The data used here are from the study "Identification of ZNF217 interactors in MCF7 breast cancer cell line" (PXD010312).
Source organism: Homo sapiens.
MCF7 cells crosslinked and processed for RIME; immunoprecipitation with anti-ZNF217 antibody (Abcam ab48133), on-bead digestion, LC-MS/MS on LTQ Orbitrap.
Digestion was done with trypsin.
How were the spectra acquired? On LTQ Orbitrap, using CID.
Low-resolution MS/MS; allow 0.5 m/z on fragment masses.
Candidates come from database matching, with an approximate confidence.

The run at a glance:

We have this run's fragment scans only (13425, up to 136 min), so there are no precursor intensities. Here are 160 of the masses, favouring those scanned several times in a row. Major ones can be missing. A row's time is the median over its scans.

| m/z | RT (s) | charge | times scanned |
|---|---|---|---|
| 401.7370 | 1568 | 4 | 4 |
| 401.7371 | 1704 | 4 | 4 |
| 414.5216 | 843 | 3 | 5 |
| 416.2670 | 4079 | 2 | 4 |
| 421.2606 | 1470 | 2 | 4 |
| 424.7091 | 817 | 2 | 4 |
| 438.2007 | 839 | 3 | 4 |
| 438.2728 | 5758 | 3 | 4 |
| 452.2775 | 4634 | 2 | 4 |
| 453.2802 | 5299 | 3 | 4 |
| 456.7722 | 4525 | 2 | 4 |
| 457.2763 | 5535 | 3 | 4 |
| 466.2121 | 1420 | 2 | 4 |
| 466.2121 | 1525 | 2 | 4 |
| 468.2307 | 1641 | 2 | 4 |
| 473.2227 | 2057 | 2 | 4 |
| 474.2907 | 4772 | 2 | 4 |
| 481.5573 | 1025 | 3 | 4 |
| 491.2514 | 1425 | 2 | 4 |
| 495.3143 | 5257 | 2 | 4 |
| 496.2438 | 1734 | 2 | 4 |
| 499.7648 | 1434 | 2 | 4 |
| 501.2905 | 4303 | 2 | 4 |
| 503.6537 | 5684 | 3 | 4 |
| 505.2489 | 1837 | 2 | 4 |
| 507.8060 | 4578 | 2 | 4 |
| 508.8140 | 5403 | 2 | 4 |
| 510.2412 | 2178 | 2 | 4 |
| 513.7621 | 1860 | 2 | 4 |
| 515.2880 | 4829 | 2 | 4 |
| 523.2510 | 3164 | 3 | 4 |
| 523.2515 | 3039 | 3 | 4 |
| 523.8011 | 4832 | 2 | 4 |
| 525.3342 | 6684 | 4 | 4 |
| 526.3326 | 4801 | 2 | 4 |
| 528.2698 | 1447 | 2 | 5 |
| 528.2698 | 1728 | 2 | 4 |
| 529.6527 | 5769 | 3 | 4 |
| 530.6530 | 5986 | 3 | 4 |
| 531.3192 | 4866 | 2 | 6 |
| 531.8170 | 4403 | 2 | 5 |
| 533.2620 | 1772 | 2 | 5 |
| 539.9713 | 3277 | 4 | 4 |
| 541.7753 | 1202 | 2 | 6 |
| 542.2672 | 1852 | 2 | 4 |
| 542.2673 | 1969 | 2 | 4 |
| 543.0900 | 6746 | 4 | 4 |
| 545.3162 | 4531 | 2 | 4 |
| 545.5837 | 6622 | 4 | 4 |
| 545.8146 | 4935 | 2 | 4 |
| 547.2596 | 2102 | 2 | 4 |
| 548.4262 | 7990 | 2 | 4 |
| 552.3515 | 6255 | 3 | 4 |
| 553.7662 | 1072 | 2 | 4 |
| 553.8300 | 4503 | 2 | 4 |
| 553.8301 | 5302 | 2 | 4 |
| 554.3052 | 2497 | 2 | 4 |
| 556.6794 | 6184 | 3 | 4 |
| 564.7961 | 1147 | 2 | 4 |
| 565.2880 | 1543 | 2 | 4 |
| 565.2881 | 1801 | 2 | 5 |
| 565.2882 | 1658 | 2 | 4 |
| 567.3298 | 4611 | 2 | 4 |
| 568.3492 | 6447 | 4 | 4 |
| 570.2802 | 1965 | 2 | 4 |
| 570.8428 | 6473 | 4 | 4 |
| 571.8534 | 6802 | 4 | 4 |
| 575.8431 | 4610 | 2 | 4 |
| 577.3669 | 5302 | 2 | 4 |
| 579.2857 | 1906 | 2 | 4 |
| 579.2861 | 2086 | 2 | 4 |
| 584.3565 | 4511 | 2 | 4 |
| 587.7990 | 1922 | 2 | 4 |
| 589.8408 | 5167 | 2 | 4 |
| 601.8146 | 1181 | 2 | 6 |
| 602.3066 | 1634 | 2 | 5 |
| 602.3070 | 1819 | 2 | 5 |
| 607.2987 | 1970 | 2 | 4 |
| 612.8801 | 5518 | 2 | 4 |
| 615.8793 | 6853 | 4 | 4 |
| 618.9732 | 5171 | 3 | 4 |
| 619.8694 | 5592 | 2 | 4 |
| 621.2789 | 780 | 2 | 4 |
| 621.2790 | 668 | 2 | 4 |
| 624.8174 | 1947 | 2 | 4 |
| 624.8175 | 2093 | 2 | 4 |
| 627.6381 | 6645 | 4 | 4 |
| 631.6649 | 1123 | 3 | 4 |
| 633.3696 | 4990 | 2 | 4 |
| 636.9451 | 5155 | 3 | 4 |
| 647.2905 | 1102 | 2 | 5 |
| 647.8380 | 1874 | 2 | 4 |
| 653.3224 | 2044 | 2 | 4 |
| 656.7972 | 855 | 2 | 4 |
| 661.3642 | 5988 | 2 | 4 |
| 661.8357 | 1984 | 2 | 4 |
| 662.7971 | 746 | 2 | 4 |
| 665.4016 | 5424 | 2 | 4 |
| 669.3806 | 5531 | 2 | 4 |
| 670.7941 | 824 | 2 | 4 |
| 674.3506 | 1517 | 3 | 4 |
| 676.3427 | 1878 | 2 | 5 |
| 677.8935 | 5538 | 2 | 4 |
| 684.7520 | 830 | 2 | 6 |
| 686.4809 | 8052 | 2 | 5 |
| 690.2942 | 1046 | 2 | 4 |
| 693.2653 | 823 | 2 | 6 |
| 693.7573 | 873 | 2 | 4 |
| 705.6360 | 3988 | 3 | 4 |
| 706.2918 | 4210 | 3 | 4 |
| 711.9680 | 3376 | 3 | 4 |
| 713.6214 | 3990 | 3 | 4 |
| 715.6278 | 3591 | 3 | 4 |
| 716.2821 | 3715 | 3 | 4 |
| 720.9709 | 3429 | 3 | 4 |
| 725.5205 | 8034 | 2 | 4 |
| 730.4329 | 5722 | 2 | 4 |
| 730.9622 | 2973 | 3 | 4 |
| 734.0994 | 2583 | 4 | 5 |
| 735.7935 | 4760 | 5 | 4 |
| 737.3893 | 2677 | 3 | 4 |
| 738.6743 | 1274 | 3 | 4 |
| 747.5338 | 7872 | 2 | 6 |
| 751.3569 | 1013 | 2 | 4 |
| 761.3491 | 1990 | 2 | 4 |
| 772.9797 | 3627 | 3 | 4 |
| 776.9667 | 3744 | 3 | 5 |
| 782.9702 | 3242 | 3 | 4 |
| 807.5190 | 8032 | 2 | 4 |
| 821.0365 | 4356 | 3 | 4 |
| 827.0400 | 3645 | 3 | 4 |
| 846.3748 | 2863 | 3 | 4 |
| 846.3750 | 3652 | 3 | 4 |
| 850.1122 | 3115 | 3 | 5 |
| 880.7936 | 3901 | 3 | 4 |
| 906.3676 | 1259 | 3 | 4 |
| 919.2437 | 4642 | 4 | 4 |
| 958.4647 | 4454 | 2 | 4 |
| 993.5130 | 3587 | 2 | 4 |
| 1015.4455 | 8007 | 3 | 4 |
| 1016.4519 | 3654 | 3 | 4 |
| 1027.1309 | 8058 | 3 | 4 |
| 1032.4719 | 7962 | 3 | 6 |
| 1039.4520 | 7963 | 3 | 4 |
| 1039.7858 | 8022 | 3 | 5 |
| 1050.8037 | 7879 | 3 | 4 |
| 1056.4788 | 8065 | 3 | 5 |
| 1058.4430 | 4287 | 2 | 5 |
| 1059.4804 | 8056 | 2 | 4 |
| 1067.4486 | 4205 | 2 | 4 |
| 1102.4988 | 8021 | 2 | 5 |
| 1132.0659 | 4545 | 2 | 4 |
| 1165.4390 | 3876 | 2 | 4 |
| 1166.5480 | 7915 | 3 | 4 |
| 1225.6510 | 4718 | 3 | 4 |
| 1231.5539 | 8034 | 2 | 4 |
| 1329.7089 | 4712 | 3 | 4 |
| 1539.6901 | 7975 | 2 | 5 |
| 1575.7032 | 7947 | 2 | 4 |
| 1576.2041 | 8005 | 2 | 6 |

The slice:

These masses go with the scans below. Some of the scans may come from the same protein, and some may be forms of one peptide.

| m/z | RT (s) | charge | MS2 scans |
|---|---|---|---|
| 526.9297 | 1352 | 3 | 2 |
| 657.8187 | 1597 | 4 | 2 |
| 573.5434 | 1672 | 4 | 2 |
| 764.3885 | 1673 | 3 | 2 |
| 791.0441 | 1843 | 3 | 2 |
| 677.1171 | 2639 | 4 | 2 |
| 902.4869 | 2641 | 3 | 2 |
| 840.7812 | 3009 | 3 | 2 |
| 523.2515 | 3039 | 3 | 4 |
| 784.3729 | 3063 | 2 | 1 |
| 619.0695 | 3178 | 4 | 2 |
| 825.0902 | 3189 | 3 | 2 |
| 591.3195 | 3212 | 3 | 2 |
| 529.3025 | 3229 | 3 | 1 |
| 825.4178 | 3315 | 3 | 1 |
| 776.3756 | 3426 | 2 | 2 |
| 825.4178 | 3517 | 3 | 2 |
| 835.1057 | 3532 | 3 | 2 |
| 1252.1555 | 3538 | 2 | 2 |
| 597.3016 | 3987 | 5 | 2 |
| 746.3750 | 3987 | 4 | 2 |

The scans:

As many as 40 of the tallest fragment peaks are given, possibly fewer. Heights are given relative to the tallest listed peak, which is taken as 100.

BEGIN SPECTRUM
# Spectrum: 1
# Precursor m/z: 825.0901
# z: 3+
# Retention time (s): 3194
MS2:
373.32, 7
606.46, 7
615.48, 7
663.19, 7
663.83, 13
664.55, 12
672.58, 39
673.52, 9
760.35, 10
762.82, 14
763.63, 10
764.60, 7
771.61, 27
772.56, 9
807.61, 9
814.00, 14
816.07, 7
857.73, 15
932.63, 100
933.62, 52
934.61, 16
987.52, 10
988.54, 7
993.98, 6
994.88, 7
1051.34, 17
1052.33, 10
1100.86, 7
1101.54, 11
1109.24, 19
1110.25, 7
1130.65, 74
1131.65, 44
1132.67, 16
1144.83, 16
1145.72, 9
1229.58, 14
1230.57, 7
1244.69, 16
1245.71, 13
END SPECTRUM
ID: NAADDSADKVNKNPTPAYLDLLK
Est. probability: 0.99
Annotation: 373.32 y3, 606.46 b12-18(2+), 615.48 b12(2+), 672.58 b13(2+), 760.35 b8, 771.61 b15(2+), 857.73 y15(2+), 932.63 y8, 933.62 y8 isotope, 987.52 b10, 988.54 b10 isotope, 1051.34 b20(2+), 1101.54 b11, 1109.24 y20(2+), 1130.65 y10, 1131.65 y10 isotope, 1144.83 y21(2+), 1229.58 b12, 1230.57 b12 isotope, 1244.69 y11, 1245.71 y11 isotope

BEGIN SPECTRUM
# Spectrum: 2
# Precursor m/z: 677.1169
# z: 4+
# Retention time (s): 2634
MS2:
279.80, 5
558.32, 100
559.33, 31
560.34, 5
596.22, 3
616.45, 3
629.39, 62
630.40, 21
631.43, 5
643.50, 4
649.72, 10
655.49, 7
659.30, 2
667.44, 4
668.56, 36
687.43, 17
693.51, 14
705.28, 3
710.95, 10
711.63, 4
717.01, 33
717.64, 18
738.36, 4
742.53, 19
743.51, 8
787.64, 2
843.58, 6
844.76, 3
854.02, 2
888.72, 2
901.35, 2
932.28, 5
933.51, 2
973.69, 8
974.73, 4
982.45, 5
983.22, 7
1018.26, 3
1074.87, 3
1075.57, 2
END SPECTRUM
ID: GKQSPPGPGKAPLTSGIDSSTLAPSNLK
Est. probability: 0.90
Annotation: 279.80 y5(2+), 558.32 y5, 559.33 y5 isotope, 629.39 y6, 630.40 y6 isotope, 693.51 b15-18(2+) or b22(3+), 710.95 b23-18(3+), 717.01 b23(3+), 742.53 y7, 743.51 y7 isotope, 843.58 y8, 844.76 y8 isotope, 888.72 b19(2+), 932.28 b20(2+), 973.69 b21-18(2+), 982.45 b21(2+)

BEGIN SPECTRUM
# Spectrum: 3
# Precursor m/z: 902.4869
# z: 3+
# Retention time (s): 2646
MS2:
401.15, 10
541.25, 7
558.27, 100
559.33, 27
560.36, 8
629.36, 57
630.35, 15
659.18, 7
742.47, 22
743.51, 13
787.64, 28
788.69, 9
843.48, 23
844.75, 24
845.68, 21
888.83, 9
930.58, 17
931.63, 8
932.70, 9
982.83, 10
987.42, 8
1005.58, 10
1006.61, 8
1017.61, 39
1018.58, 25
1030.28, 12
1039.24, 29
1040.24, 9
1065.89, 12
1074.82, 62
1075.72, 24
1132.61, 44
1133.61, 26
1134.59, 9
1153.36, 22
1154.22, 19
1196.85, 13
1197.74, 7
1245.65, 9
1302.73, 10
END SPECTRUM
Same neutral mass as scan 2, in a different charge state and at about the same time. The peaks in common include scan 2's b19(2+), b21(2+), y5, y6, y7 and y8.
ID: GKQSPPGPGKAPLTSGIDSSTLAPSNLK
Est. probability: 0.90
Annotation: 401.15 b4, 541.25 y5-17, 558.27 y5, 559.33 y5 isotope, 629.36 y6, 630.35 y6 isotope, 659.18 b14(2+), 742.47 y7, 743.51 y7 isotope, 787.64 b17(2+), 843.48 y8, 888.83 b19(2+), 930.58 y9, 931.63 y9 isotope, 982.83 b21(2+), 987.42 b11-18, 1005.58 b11, 1017.61 y10, 1018.58 y10 isotope, 1030.28 b22-18(2+), 1039.24 b22(2+), 1074.82 b23(2+), 1132.61 y11, 1133.61 y11 isotope, 1153.36 y24(2+), 1196.85 y25(2+), 1245.65 y12, 1302.73 y13

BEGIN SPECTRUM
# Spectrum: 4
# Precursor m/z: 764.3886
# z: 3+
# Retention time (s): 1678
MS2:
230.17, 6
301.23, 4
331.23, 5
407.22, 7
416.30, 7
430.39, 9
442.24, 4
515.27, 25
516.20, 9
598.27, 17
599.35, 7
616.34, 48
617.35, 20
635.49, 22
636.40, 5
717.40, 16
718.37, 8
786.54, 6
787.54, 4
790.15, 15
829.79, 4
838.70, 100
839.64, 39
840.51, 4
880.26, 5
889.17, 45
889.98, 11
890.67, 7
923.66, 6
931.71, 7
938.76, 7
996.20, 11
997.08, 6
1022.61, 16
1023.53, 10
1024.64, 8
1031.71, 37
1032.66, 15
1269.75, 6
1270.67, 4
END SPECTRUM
ID: TKADVTPPPDGSTTHNLEVSPK
Est. probability: 0.99
Annotation: 230.17 b2, 301.23 b3, 331.23 y3, 416.30 b4, 430.39 y4, 515.27 b5, 516.20 b5 isotope, 616.34 b6, 617.35 b6 isotope, 635.49 y12(2+), 786.54 y7, 787.54 y7 isotope, 790.15 y15(2+), 838.70 y16(2+), 889.17 y17(2+), 890.67 b9-17, 923.66 y8, 931.71 b18(2+), 938.76 y18(2+), 996.20 y19(2+), 1022.61 b10, 1023.53 b10 isotope, 1031.71 y20(2+), 1269.75 y12, 1270.67 y12 isotope

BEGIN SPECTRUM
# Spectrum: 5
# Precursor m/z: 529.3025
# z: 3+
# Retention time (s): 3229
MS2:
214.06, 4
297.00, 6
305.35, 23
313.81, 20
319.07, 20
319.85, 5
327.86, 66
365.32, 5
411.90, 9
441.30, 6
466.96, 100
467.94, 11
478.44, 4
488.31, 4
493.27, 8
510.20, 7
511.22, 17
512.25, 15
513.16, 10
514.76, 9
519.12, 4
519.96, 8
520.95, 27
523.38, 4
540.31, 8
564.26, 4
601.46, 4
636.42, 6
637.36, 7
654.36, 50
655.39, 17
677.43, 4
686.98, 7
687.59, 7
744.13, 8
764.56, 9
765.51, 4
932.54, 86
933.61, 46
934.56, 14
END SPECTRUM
Compared with scan 1, this peptide measures about 887.36 Da lighter. Recurring here: that scan's y8. Moved by the same mass, divided by the ion's charge: scan 1's b11 to 214.06 (b2 here), b15(2+) to 327.86 (b6(2+) here).
ID: VNKNPTPAYLDLLK
Est. probability: 0.90
Annotation: 214.06 b2, 327.86 b6(2+), 411.90 b8(2+), 466.96 y8(2+), 488.31 y4, 493.27 b9(2+), 523.38 p-18(3+), 601.46 y5, 636.42 b6-18, 637.36 b6-17, 654.36 b6, 655.39 b6 isotope, 686.98 y12(2+), 744.13 y13(2+), 764.56 y6, 765.51 y6 isotope, 932.54 y8, 933.61 y8 isotope

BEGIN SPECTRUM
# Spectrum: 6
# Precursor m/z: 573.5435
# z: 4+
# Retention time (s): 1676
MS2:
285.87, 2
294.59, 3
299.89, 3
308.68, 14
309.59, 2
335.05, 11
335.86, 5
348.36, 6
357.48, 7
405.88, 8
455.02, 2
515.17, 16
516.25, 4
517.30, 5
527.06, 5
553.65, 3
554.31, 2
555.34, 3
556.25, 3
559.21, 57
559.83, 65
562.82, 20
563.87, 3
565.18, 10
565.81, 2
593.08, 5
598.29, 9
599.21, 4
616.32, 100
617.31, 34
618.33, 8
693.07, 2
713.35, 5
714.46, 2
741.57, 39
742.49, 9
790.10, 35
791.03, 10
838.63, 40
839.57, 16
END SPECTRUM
Same neutral mass as scan 4, at another charge and at about the same time. The peaks in common include scan 4's b5, b6, y15(2+) and y16(2+).
ID: TKADVTPPPDGSTTHNLEVSPK
Est. probability: 0.90
Annotation: 308.68 b6(2+), 515.17 b5, 516.25 b5 isotope, 559.21 y5, 616.32 b6, 617.31 b6 isotope, 693.07 y13(2+), 713.35 b7, 714.46 b7 isotope, 741.57 y14(2+), 790.10 y15(2+), 838.63 y16(2+)

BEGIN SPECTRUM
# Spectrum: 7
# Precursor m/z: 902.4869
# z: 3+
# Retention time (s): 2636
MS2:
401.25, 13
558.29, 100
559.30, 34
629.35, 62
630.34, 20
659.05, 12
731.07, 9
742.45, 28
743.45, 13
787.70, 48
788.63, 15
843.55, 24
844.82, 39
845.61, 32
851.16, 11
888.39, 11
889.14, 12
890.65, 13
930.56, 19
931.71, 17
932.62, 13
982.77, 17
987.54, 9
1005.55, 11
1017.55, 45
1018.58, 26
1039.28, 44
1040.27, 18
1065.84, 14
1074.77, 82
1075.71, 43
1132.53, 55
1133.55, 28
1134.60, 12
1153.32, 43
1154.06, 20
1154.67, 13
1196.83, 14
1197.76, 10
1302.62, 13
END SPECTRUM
Same precursor as scan 3 and at about the same time. The peaks in common include scan 3's y7, y8, y9, y10, y11, y13, y24(2+) and y25(2+).
ID: GKQSPPGPGKAPLTSGIDSSTLAPSNLK
Est. probability: 0.90
Annotation: 401.25 b4, 558.29 y5, 559.30 y5 isotope, 629.35 y6, 630.34 y6 isotope, 659.05 b14(2+), 731.07 b16(2+), 742.45 y7, 743.45 y7 isotope, 787.70 b17(2+), 843.55 y8, 844.82 b18(2+), 851.16 y17(2+), 888.39 b19(2+), 930.56 y9, 982.77 b21(2+), 987.54 b11-18, 1005.55 b11, 1017.55 y10, 1018.58 y10 isotope, 1039.28 b22(2+), 1074.77 b23(2+), 1132.53 y11, 1133.55 y11 isotope, 1153.32 y24(2+), 1196.83 y25(2+), 1302.62 y13

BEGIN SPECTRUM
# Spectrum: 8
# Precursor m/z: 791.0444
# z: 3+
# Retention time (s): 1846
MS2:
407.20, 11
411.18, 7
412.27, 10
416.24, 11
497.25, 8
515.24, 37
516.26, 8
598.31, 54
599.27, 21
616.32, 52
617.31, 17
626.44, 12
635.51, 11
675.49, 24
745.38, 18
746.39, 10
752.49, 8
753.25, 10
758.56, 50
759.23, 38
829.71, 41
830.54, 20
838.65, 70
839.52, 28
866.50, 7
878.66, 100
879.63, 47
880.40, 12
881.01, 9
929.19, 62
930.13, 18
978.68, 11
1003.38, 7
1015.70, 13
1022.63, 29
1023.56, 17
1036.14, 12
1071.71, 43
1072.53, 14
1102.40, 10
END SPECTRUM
Relative to scan 6, the neutral mass is about 79.97 Da heavier. Shared peaks include scan 6's b5 and b6. Shifted by that mass, divided by the ion's charge: that scan's y16(2+) to 878.66.
ID: TKADVTPPPDGSTTHNLEVS(+79.97)PK
Est. probability: 0.95
Annotation: 411.18 y3, 412.27 y4-98, 416.24 b4, 497.25 b5-18, 515.24 b5, 516.26 b5 isotope, 598.31 b6-18 or y11-98(2+), 616.32 b6, 617.31 b6 isotope, 626.44 y12-98(2+), 675.49 y12(2+), 752.49 y6, 753.25 b15(2+), 758.56 p-98(3+), 829.71 y15(2+) or y16-98(2+), 866.50 y7, 878.66 y16(2+), 929.19 y17(2+), 978.68 y18(2+), 1003.38 y8, 1015.70 b20-98(2+), 1022.63 b10 or y20-98(2+), 1036.14 y19(2+), 1071.71 y20(2+)

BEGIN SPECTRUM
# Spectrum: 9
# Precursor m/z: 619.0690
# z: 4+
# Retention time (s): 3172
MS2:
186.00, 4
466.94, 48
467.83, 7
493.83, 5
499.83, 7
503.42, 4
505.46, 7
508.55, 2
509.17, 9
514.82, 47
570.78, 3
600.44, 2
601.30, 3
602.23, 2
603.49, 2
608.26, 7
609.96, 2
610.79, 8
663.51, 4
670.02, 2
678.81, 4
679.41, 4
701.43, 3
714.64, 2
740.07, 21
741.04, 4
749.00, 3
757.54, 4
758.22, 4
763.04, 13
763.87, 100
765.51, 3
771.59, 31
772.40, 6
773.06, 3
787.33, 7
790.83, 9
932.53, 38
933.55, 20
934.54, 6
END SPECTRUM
Against scan 5, the neutral mass is about 887.36 Da heavier. The peaks in common include that scan's y5, y8 and y8(2+). Shifted by that mass, divided by the ion's charge: scan 5's b6(2+) to 771.59 (b15(2+) here).
ID: NAADDSADKVNKNPTPAYLDLLK
Est. probability: 0.90
Annotation: 186.00 b2, 466.94 y8(2+), 514.82 b15(3+), 601.30 y5, 610.79 y16(3+), 740.07 y20(3+), 763.87 y21(3+), 771.59 b15(2+), 932.53 y8, 933.55 y8 isotope

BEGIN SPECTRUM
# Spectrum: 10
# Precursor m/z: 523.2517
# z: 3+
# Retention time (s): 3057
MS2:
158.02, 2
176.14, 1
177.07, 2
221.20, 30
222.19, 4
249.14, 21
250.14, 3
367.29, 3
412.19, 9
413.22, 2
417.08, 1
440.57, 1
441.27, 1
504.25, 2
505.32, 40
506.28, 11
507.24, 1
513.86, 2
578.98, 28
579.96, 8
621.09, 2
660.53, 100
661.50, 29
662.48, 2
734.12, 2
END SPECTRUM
ID: TFYPEVLMM(+15.99)HQR
Est. probability: 0.45
Competing matches: TFYPEVLM(+15.99)MHQR - 0.45
Positional isomers that this scan does not fully resolve.
Annotation under the best match: 221.20 a2, 249.14 b2, 412.19 b3, 413.22 b3 isotope, 578.98 y9(2+), 660.53 y10(2+), 734.12 y11(2+)

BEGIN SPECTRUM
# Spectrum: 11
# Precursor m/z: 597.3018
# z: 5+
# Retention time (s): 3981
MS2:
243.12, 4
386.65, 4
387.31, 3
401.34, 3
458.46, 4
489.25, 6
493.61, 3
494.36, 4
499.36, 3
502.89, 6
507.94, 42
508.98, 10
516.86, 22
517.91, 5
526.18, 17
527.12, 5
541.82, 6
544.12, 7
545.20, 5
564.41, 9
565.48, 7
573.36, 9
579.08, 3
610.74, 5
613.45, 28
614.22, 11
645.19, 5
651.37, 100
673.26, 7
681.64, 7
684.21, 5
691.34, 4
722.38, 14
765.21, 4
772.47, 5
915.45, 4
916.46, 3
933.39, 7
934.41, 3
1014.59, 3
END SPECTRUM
ID: EMPSVFQNVLGSAVLSPAHKDTQDFHK
Est. probability: 0.90
Annotation: 243.12 b2-18, 516.86 b9(2+), 526.18 b5-18, 527.12 b5-18 isotope, 544.12 b5, 573.36 b10(2+), 613.45 y17(3+), 651.37 y18(3+), 673.26 b6-18, 691.34 b6, 722.38 y20(3+), 915.45 b8-18, 933.39 b8, 934.41 b8 isotope

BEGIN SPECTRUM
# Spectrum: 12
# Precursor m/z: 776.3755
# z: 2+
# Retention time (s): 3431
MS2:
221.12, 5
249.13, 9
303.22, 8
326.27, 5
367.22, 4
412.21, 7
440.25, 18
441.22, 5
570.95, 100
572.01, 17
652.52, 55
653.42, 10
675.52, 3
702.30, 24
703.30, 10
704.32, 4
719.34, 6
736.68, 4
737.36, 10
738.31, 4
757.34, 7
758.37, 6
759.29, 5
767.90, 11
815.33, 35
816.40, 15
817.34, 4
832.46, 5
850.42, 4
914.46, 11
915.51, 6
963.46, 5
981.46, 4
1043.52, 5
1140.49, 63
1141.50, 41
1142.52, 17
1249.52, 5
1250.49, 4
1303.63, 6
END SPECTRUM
ID: TFYPEVLMMHQR
Est. probability: 0.99
Annotation: 221.12 a2, 249.13 b2, 303.22 y2, 412.21 b3, 440.25 y3, 441.22 y3 isotope, 570.95 y9(2+), 652.52 y10(2+), 702.30 y5, 703.30 y5 isotope, 719.34 b6-18, 737.36 b6, 738.31 b6 isotope, 815.33 y6, 816.40 y6 isotope, 832.46 b7-18, 850.42 b7, 914.46 y7, 915.51 y7 isotope, 963.46 b8-18, 981.46 b8, 1043.52 y8, 1140.49 y9, 1141.50 y9 isotope, 1249.52 b10, 1250.49 b10 isotope, 1303.63 y10

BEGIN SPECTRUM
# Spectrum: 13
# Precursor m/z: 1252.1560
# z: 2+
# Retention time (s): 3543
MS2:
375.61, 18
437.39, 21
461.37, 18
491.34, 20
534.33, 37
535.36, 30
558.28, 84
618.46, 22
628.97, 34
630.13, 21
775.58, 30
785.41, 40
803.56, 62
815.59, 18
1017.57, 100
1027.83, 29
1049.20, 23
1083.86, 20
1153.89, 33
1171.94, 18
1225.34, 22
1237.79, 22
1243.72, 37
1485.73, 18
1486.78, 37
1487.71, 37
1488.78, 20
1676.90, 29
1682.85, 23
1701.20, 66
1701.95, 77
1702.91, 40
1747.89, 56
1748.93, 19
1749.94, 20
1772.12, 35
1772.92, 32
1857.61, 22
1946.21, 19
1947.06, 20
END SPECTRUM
Compared with scan 3, this peptide measures about 202.14 Da lighter. Shared peaks include scan 3's y5 and y10. Shifted by that mass: scan 3's b11 to 803.56 (b9 here).
ID: (-17.03)-QSPPGPGKAPLTSGIDSSTLAPSNLK
Est. probability: 0.90
Annotation: 461.37 y4, 558.28 y5, 775.58 a9, 785.41 b9-18, 803.56 b9, 1017.57 y10, 1027.83 y21(2+), 1486.78 b16, 1487.71 b16 isotope, 1682.85 y17-18, 1701.20 y17, 1772.12 y18, 1772.92 y18 isotope, 1946.21 b21, 1947.06 b21 isotope

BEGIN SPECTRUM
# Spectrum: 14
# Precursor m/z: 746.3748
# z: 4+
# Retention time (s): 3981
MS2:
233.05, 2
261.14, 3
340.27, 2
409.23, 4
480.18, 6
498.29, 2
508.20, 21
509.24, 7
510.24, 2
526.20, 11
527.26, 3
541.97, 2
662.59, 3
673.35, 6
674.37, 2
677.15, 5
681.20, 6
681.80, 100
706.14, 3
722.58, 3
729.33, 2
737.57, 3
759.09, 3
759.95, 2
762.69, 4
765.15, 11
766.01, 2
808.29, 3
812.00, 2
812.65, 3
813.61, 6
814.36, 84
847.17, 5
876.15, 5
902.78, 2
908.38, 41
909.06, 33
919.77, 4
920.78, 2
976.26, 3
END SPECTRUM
ID: EMPSVFQNVLGSAVLSPAHKDTQDFHK
Est. probability: 0.99
Annotation: 233.05 a2, 261.14 b2, 526.20 b5-18, 527.26 b5-18 isotope, 673.35 b6-18, 762.69 y13(2+), 765.15 y21(3+), 812.00 y14(2+), 908.38 y25(3+), 919.77 y17(2+), 976.26 y18(2+)

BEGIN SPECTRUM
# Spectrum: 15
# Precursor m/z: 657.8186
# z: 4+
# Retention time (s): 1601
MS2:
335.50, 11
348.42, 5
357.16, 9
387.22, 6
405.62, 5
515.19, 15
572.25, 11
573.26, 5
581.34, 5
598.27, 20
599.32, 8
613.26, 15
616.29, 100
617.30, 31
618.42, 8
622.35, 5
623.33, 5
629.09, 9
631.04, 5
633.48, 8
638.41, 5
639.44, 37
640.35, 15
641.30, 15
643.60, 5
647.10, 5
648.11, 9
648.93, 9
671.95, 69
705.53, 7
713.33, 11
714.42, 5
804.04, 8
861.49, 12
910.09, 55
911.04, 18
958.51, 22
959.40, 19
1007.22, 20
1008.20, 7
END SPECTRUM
ID: no confident match

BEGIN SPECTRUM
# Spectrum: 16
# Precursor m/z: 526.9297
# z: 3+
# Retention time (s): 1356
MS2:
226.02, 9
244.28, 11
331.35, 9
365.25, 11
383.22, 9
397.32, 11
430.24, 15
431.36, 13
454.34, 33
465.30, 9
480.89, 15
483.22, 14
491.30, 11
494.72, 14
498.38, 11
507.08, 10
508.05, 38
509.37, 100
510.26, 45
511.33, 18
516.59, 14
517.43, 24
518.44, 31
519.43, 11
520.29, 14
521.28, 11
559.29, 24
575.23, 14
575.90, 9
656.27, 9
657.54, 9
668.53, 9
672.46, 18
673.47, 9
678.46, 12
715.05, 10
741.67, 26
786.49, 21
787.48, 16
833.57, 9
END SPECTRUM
Relative to scan 4, the neutral mass is about 712.38 Da lighter. Shared peaks include that scan's y3, y4 and y7. Shifted by that mass, divided by the ion's charge: scan 4's b18(2+) to 575.23 (b11(2+) here).
ID: PPDGSTTHNLEVSPK
Est. probability: 0.99
Annotation: 244.28 y2, 331.35 y3, 397.32 b8(2+), 430.24 y4, 454.34 b5 or b9(2+), 559.29 y5, 575.23 b11(2+), 656.27 b7, 668.53 b13(2+), 672.46 y6, 673.47 y6 isotope, 741.67 y14(2+), 786.49 y7

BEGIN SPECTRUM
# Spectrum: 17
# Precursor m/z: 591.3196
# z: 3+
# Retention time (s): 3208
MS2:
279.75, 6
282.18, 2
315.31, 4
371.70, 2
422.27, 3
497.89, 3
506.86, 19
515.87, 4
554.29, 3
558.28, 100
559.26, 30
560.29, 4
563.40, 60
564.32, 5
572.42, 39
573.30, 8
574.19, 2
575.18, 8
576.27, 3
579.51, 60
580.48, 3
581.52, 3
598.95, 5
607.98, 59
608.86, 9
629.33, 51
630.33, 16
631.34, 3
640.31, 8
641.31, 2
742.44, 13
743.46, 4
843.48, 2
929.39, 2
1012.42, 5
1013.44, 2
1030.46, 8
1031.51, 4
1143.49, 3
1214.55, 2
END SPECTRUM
Compared with scan 2, this peptide measures about 933.50 Da lighter. Shared peaks include scan 2's y5, y5(2+), y6, y7 and y8. Shifted by that mass, divided by the ion's charge: that scan's b21(2+) to 515.87 (b11(2+) here).
ID: APLTSGIDSSTLAPSNLK
Est. probability: 0.90
Annotation: 279.75 y5(2+), 282.18 b3, 315.31 y6(2+), 371.70 y7(2+), 506.86 b11-18(2+), 515.87 b11(2+), 558.28 y5, 559.26 y5 isotope, 563.40 b12-18(2+), 572.42 b12(2+), 598.95 b13-18(2+), 607.98 b13(2+), 629.33 y6, 630.33 y6 isotope, 640.31 b7, 641.31 b7 isotope, 742.44 y7, 743.46 y7 isotope, 843.48 y8, 929.39 b10, 1012.42 b11-18, 1013.44 b11-18 isotope, 1030.46 b11, 1031.51 b11 isotope, 1143.49 b12, 1214.55 b13

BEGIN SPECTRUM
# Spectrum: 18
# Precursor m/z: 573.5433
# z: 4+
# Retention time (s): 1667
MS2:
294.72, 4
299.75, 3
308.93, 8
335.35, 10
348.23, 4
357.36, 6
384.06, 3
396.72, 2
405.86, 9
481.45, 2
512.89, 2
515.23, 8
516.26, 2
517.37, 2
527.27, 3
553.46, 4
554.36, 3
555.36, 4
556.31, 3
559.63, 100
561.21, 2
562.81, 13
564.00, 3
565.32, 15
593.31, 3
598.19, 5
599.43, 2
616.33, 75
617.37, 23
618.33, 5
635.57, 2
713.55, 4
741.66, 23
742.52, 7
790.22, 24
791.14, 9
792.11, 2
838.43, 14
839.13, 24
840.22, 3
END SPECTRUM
Same neutral mass as scan 4, at another charge and at about the same time. Recurring here: that scan's b5, b6, y15(2+) and y16(2+).
ID: TKADVTPPPDGSTTHNLEVSPK
Est. probability: 0.90
Annotation: 308.93 b6(2+), 357.36 b7(2+), 405.86 b8(2+), 515.23 b5, 516.26 b5 isotope, 559.63 y16(3+) or y5, 616.33 b6, 617.37 b6 isotope, 713.55 b7, 741.66 y14(2+), 790.22 y15(2+), 838.43 y16(2+)

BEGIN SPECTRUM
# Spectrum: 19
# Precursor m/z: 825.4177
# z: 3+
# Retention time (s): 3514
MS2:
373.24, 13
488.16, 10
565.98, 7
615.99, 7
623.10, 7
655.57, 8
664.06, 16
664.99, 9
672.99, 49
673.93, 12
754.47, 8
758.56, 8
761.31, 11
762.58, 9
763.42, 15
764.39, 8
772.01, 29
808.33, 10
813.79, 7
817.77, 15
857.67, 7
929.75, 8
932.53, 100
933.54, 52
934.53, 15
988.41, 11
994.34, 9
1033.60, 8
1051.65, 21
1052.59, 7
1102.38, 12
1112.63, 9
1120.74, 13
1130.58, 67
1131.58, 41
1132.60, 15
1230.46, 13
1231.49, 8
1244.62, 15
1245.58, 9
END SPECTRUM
Relative to scan 1, the neutral mass is about 0.98 Da heavier. Shared peaks include scan 1's b13(2+), b15(2+), y3, y8, y10, y11 and y15(2+).
ID: N(+0.98)AADDSADKVNKNPTPAYLDLLK
Est. probability: 0.85
Annotation: 373.24 y3, 488.16 b5, 615.99 b12(2+), 623.10 y11(2+), 672.99 b13(2+), 761.31 b8, 772.01 b15(2+), 857.67 y15(2+), 932.53 y8, 933.54 y8 isotope, 988.41 b10, 994.34 y18(2+) or b19(2+), 1033.60 y9, 1051.65 y19(2+) or b20(2+), 1102.38 b11, 1112.63 y10-18, 1130.58 y10, 1131.58 y10 isotope, 1230.46 b12, 1231.49 b12 isotope, 1244.62 y11, 1245.58 y11 isotope

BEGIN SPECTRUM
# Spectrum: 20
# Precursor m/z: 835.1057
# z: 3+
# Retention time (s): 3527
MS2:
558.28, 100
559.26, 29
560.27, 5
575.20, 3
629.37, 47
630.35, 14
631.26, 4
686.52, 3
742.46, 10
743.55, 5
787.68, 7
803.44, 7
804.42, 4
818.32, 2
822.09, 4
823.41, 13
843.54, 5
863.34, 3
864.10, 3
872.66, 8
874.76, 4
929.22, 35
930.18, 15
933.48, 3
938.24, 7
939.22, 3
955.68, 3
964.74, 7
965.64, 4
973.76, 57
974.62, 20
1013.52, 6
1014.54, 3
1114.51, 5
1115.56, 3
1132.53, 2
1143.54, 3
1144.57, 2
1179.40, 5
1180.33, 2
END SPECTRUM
Compared with scan 2, this peptide measures about 202.14 Da lighter. The peaks in common include that scan's y5, y6, y7 and y8.
ID: (-17.03)-QSPPGPGKAPLTSGIDSSTLAPSNLK
Est. probability: 0.90
Annotation: 558.28 y5, 559.26 y5 isotope, 629.37 y6, 630.35 y6 isotope, 742.46 y7, 743.55 y7 isotope, 803.44 b9, 804.42 b9 isotope, 843.54 y8, 872.66 b19-18(2+), 929.22 b20-18(2+), 973.76 b21(2+), 1013.52 b11, 1014.54 b11 isotope, 1132.53 y11

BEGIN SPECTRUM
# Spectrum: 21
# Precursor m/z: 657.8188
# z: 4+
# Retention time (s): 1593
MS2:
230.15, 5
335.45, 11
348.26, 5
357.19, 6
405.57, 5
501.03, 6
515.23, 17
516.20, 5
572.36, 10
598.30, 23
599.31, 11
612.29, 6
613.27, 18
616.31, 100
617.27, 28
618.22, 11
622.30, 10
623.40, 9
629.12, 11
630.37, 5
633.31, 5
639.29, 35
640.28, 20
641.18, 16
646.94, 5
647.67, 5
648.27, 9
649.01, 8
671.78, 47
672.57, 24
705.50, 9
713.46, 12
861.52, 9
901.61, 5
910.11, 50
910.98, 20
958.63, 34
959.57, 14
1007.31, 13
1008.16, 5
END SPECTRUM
ID: no confident match

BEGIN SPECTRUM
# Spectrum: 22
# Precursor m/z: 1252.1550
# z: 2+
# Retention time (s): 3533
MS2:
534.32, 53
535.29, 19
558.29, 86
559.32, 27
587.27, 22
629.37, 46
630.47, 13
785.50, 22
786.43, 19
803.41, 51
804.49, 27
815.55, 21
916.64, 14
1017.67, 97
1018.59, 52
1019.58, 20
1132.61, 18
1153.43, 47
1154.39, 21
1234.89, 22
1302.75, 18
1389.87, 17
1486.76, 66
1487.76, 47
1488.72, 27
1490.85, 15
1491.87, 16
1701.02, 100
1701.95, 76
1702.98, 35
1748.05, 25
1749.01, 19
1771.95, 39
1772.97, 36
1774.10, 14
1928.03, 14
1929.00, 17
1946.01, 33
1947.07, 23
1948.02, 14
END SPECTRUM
The same neutral mass as scan 20, in a different charge state and at about the same time. The peaks in common include scan 20's b9, y5, y6 and y11.
ID: (-17.03)-QSPPGPGKAPLTSGIDSSTLAPSNLK
Est. probability: 0.90
Annotation: 558.29 y5, 559.32 y5 isotope, 587.27 b7-17, 629.37 y6, 630.47 y6 isotope, 785.50 b9-18, 803.41 b9, 804.49 b9 isotope, 1017.67 y10, 1018.59 y10 isotope, 1132.61 y11, 1153.43 y24(2+), 1302.75 y13, 1389.87 y14, 1486.76 b16, 1487.76 b16 isotope, 1490.85 y15, 1491.87 y15 isotope, 1701.02 y17, 1701.95 y17 isotope, 1771.95 y18, 1772.97 y18 isotope, 1928.03 b21-18, 1946.01 b21, 1947.07 b21 isotope

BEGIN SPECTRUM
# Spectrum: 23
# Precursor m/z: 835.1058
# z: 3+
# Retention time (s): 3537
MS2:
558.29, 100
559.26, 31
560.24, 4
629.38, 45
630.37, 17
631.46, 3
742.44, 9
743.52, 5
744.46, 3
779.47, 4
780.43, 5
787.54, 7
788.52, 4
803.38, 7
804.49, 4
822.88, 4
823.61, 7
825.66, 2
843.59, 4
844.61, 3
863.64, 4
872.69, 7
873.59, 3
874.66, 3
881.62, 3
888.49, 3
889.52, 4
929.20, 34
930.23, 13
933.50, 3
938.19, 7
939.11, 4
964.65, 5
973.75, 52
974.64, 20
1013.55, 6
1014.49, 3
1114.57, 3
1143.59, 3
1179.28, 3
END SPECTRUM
Same neutral mass as scan 22, in a different charge state and at about the same time. Recurring here: that scan's b9, y5 and y6.
ID: (-17.03)-QSPPGPGKAPLTSGIDSSTLAPSNLK
Est. probability: 0.90
Annotation: 558.29 y5, 559.26 y5 isotope, 629.38 y6, 630.37 y6 isotope, 742.44 y7, 743.52 y7 isotope, 787.54 b17(2+), 803.38 b9, 804.49 b9 isotope, 843.59 y8, 881.62 b19(2+), 929.20 b20-18(2+), 973.75 b21(2+), 1013.55 b11, 1014.49 b11 isotope, 1179.28 b25(2+)

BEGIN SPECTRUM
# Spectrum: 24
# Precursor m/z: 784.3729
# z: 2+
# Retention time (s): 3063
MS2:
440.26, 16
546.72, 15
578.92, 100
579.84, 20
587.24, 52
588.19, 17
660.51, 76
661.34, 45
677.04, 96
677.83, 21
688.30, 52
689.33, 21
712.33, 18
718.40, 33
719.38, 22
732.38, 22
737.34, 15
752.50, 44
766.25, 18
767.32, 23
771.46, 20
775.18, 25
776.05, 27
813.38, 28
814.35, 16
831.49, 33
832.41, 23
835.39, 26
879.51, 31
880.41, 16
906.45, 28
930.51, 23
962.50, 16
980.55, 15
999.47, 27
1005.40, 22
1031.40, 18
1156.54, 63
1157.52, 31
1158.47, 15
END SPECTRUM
Relative to scan 12, the neutral mass is about 15.99 Da heavier. The peaks in common include that scan's b6 and y3. Shifted by that mass, divided by the ion's charge: that scan's y5 to 718.40, y6 to 831.49, y7 to 930.51, y9 to 1156.54, y9(2+) to 578.92.
ID: TFYPEVLMM(+15.99)HQR
Est. probability: 0.90
Competing matches: TFYPEVLM(+15.99)MHQR - 0.10
Positional isomers that this scan does not fully resolve.
Annotation under the best match: 440.26 y3, 578.92 y9(2+), 587.24 y4, 588.19 y4 isotope, 660.51 y10(2+), 718.40 y5, 737.34 b6, 831.49 y6, 930.51 y7, 1156.54 y9, 1157.52 y9 isotope

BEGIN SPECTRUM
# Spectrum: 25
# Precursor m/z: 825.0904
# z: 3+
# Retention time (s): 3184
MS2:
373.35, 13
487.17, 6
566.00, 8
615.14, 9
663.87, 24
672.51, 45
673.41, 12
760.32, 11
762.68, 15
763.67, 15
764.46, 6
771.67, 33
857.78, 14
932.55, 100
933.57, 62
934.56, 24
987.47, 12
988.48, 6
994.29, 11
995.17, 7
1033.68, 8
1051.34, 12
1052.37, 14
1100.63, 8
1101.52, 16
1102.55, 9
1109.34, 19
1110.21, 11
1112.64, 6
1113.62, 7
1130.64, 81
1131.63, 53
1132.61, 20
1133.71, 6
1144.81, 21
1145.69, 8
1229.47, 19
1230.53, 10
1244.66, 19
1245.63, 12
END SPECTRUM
The same precursor as scan 1 and at about the same time. The peaks in common include that scan's b15(2+), y3, y8, y10, y11, y15(2+), y20(2+) and y21(2+).
ID: NAADDSADKVNKNPTPAYLDLLK
Est. probability: 0.99
Annotation: 373.35 y3, 487.17 b5, 615.14 b12(2+), 672.51 b13(2+), 760.32 b8, 771.67 b15(2+), 857.78 y15(2+), 932.55 y8, 933.57 y8 isotope, 987.47 b10, 988.48 b10 isotope, 994.29 y18(2+), 1033.68 y9, 1051.34 b20(2+) or y19(2+), 1101.52 b11, 1102.55 b11 isotope, 1109.34 y20(2+), 1112.64 y10-18, 1113.62 y10-17, 1130.64 y10, 1131.63 y10 isotope, 1144.81 y21(2+), 1229.47 b12, 1230.53 b12 isotope, 1244.66 y11, 1245.63 y11 isotope

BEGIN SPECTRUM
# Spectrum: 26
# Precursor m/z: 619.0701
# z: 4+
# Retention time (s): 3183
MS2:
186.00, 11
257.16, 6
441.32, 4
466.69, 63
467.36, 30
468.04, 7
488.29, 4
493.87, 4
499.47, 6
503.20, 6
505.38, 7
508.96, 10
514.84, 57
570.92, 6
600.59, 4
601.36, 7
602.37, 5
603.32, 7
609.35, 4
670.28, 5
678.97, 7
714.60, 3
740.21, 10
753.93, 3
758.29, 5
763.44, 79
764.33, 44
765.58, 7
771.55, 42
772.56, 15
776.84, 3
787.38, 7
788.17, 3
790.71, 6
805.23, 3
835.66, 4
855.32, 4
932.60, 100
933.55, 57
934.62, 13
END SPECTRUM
The same precursor as scan 9 and at about the same time. Recurring here: that scan's b2, b15(2+), b15(3+), y5, y8, y8(2+), y20(3+) and y21(3+).
ID: NAADDSADKVNKNPTPAYLDLLK
Est. probability: 0.90
Annotation: 186.00 b2, 257.16 b3, 466.69 y8(2+), 488.29 y4, 514.84 b15(3+), 601.36 y5, 740.21 y20(3+), 763.44 y21(3+), 771.55 b15(2+), 835.66 y7, 855.32 b17(2+), 932.60 y8, 933.55 y8 isotope

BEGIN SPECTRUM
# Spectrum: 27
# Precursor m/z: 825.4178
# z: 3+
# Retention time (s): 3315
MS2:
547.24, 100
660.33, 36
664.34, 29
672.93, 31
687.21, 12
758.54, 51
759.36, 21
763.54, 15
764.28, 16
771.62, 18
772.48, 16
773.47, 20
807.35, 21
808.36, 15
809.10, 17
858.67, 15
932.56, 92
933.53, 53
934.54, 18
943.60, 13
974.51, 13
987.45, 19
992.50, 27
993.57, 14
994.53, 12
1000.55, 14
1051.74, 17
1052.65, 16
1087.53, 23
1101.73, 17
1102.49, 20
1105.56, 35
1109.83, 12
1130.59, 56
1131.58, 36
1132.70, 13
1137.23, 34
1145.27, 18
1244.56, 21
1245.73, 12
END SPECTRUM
Same precursor as scan 19, but 3 min earlier. A modification may sit on another residue here, which would move the fragments between the two sites. The peaks in common include scan 19's b11, b13(2+), y8, y10 and y11.
ID: NAADDSADKVN(+0.98)KNPTPAYLDLLK
Est. probability: 0.60
Competing matches: NAADDSADKVNKN(+0.98)PTPAYLDLLK - 0.30
Positional isomers that this scan does not fully resolve.
Annotation under the best match: 547.24 b16(3+), 672.93 b13(2+), 687.21 y12(2+), 932.56 y8, 933.53 y8 isotope, 987.45 b10, 1051.74 b20(2+), 1102.49 b11, 1109.83 y20(2+), 1130.59 y10, 1131.58 y10 isotope, 1145.27 y21(2+), 1244.56 y11, 1245.73 y11 isotope

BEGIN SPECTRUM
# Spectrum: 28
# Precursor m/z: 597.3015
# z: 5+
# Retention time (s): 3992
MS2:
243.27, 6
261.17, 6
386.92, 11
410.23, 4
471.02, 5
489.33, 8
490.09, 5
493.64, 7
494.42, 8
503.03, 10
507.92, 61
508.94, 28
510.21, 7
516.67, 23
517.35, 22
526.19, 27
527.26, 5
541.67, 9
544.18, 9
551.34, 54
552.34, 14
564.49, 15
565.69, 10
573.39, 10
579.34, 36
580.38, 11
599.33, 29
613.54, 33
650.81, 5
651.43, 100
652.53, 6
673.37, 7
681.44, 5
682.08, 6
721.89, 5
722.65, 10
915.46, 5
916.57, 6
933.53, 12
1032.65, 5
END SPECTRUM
The same precursor as scan 11 and at about the same time. Shared peaks include that scan's b5, b8, b10(2+), y17(3+) and y18(3+).
ID: EMPSVFQNVLGSAVLSPAHKDTQDFHK
Est. probability: 0.90
Annotation: 261.17 b2, 526.19 b5-18, 527.26 b5-18 isotope, 541.67 y14(3+), 544.18 b5, 573.39 b10(2+), 613.54 y17(3+), 651.43 y18(3+), 673.37 b6-18, 915.46 b8-18, 933.53 b8, 1032.65 b9

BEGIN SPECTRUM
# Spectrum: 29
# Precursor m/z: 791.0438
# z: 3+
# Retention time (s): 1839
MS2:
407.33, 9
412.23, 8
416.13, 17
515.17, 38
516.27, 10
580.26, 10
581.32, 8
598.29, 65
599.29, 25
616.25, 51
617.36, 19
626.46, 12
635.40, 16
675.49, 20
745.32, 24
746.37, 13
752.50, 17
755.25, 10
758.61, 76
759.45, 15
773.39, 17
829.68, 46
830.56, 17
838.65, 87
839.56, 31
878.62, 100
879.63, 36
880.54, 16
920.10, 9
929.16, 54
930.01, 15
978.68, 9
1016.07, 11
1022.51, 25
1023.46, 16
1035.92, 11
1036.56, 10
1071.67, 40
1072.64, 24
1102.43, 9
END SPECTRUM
Same precursor as scan 8 and at about the same time. Shared peaks include scan 8's b5, b6, y12(2+), y16(2+), y17(2+), y18(2+), y19(2+) and y20(2+).
ID: TKADVTPPPDGSTTHNLEVS(+79.97)PK
Est. probability: 0.75
Annotation: 412.23 y4-98, 416.13 b4, 515.17 b5, 516.27 b5 isotope, 598.29 b6-18 or y11-98(2+), 616.25 b6, 617.36 b6 isotope, 626.46 y12-98(2+), 675.49 y12(2+), 758.61 p-98(3+), 829.68 y15(2+), 878.62 y16(2+), 929.16 y17(2+), 978.68 y18(2+), 1022.51 b10 or y20-98(2+), 1035.92 y19(2+), 1071.67 y20(2+)

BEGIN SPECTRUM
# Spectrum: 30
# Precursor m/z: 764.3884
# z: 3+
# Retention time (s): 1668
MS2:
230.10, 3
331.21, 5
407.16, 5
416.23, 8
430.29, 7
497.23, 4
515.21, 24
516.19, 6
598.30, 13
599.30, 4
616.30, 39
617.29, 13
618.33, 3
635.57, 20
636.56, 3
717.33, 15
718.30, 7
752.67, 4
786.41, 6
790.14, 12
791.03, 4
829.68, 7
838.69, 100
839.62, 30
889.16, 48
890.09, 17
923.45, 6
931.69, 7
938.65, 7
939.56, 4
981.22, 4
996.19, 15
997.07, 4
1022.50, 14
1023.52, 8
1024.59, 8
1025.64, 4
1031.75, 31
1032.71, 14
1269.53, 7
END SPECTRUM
The same precursor as scan 4 and at about the same time. Recurring here: scan 4's y12, y12(2+), y15(2+), y16(2+), y17(2+), y18(2+), y19(2+) and y20(2+).
ID: TKADVTPPPDGSTTHNLEVSPK
Est. probability: 0.99
Annotation: 230.10 b2, 331.21 y3, 416.23 b4, 430.29 y4, 497.23 b5-18, 515.21 b5, 516.19 b5 isotope, 616.30 b6, 617.29 b6 isotope, 635.57 y12(2+), 786.41 y7, 790.14 y15(2+), 838.69 y16(2+), 889.16 y17(2+), 923.45 y8, 931.69 b18(2+), 938.65 y18(2+), 981.22 b19(2+), 996.19 y19(2+), 1022.50 b10, 1023.52 b10 isotope, 1024.59 y9 or b20(2+), 1031.75 y20(2+), 1269.53 y12

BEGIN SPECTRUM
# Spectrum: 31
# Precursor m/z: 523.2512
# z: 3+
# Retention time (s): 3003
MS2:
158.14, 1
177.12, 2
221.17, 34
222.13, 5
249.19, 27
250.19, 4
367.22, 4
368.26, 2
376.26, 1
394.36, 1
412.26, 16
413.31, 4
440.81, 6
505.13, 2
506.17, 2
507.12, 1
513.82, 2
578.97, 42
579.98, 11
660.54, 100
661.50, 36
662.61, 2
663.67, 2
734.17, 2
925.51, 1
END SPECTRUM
ID: TFYPEVLM(+15.99)MHQR
Est. probability: 0.45
Competing matches: TFYPEVLMM(+15.99)HQR - 0.40
Positional isomers that this scan does not fully resolve.
Annotation under the best match: 221.17 a2, 249.19 b2, 412.26 b3, 413.31 b3 isotope, 440.81 y10(3+), 578.97 y9(2+), 660.54 y10(2+), 734.17 y11(2+)

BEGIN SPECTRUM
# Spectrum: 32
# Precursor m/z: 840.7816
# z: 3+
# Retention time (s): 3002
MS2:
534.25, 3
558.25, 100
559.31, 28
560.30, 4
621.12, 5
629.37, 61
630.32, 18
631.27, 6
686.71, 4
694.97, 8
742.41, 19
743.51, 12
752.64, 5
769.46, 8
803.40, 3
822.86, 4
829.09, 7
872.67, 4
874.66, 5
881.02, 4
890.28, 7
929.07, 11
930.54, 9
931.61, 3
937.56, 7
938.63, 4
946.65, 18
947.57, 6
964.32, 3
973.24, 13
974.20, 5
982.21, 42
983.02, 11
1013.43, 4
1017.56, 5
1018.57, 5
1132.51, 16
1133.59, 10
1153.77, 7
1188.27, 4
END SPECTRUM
Against scan 23, this peptide measures about 17.03 Da heavier. Shared peaks include scan 23's y5, y6 and y7. Moved by the same mass, divided by the ion's charge: that scan's b21(2+) to 982.21.
ID: QSPPGPGKAPLTSGIDSSTLAPSNLK
Est. probability: 0.90
Annotation: 558.25 y5, 559.31 y5 isotope, 621.12 b7, 629.37 y6, 630.32 y6 isotope, 694.97 b15(2+), 742.41 y7, 803.40 b9-17, 930.54 y9, 931.61 y9 isotope, 946.65 b20(2+), 973.24 b21-18(2+), 982.21 b21(2+), 1013.43 b11-17, 1017.56 y10, 1132.51 y11, 1133.59 y11 isotope

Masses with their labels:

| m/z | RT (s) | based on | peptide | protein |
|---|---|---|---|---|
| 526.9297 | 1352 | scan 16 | PPDGSTTHNLEVSPK | ZNF217 |
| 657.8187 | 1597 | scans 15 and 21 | no label | - |
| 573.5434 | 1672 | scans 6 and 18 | TKADVTPPPDGSTTHNLEVSPK | ZNF217 |
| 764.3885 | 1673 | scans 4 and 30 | TKADVTPPPDGSTTHNLEVSPK | ZNF217 |
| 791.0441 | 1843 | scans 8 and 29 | TKADVTPPPDGSTTHNLEVS(+79.97)PK | ZNF217 |
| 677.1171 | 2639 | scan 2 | GKQSPPGPGKAPLTSGIDSSTLAPSNLK | ZNF217 |
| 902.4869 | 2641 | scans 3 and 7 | GKQSPPGPGKAPLTSGIDSSTLAPSNLK | ZNF217 |
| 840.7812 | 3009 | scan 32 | QSPPGPGKAPLTSGIDSSTLAPSNLK | ZNF217 |
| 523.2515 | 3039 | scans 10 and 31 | TFYPEVLM(+15.99)MHQR (site uncertain) | ZNF217 |
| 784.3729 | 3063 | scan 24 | TFYPEVLMM(+15.99)HQR (site uncertain) | ZNF217 |
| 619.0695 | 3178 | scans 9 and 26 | NAADDSADKVNKNPTPAYLDLLK | ZNF217 |
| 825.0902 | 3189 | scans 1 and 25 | NAADDSADKVNKNPTPAYLDLLK | ZNF217 |
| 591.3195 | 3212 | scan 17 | APLTSGIDSSTLAPSNLK | ZNF217 |
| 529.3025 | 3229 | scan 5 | VNKNPTPAYLDLLK | ZNF217 |
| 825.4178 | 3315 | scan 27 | NAADDSADKVN(+0.98)KNPTPAYLDLLK (site uncertain) | ZNF217 |
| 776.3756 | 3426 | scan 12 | TFYPEVLMMHQR | ZNF217 |
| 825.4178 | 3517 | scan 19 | N(+0.98)AADDSADKVNKNPTPAYLDLLK | ZNF217 |
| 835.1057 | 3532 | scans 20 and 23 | (-17.03)-QSPPGPGKAPLTSGIDSSTLAPSNLK | ZNF217 |
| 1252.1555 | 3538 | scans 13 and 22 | (-17.03)-QSPPGPGKAPLTSGIDSSTLAPSNLK | ZNF217 |
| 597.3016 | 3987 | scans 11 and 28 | EMPSVFQNVLGSAVLSPAHKDTQDFHK | ZNF217 |
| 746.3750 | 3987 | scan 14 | EMPSVFQNVLGSAVLSPAHKDTQDFHK | ZNF217 |

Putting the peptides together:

- Scans 1, 2, 3, 4, 5, 6, 7, 8, 9, 10, 11, 12, 13, 14, 16, 17, 18, 19, 20, 22, 23, 24, 25, 26, 27, 28, 30, 31 and 32: 9 peptides of Zinc finger protein 217 (ZNF217, O75362). These scans cover residues 578-627, 643-664, 719-730 and 792-819 of its 1048 residues. Scan 29 may belong here too.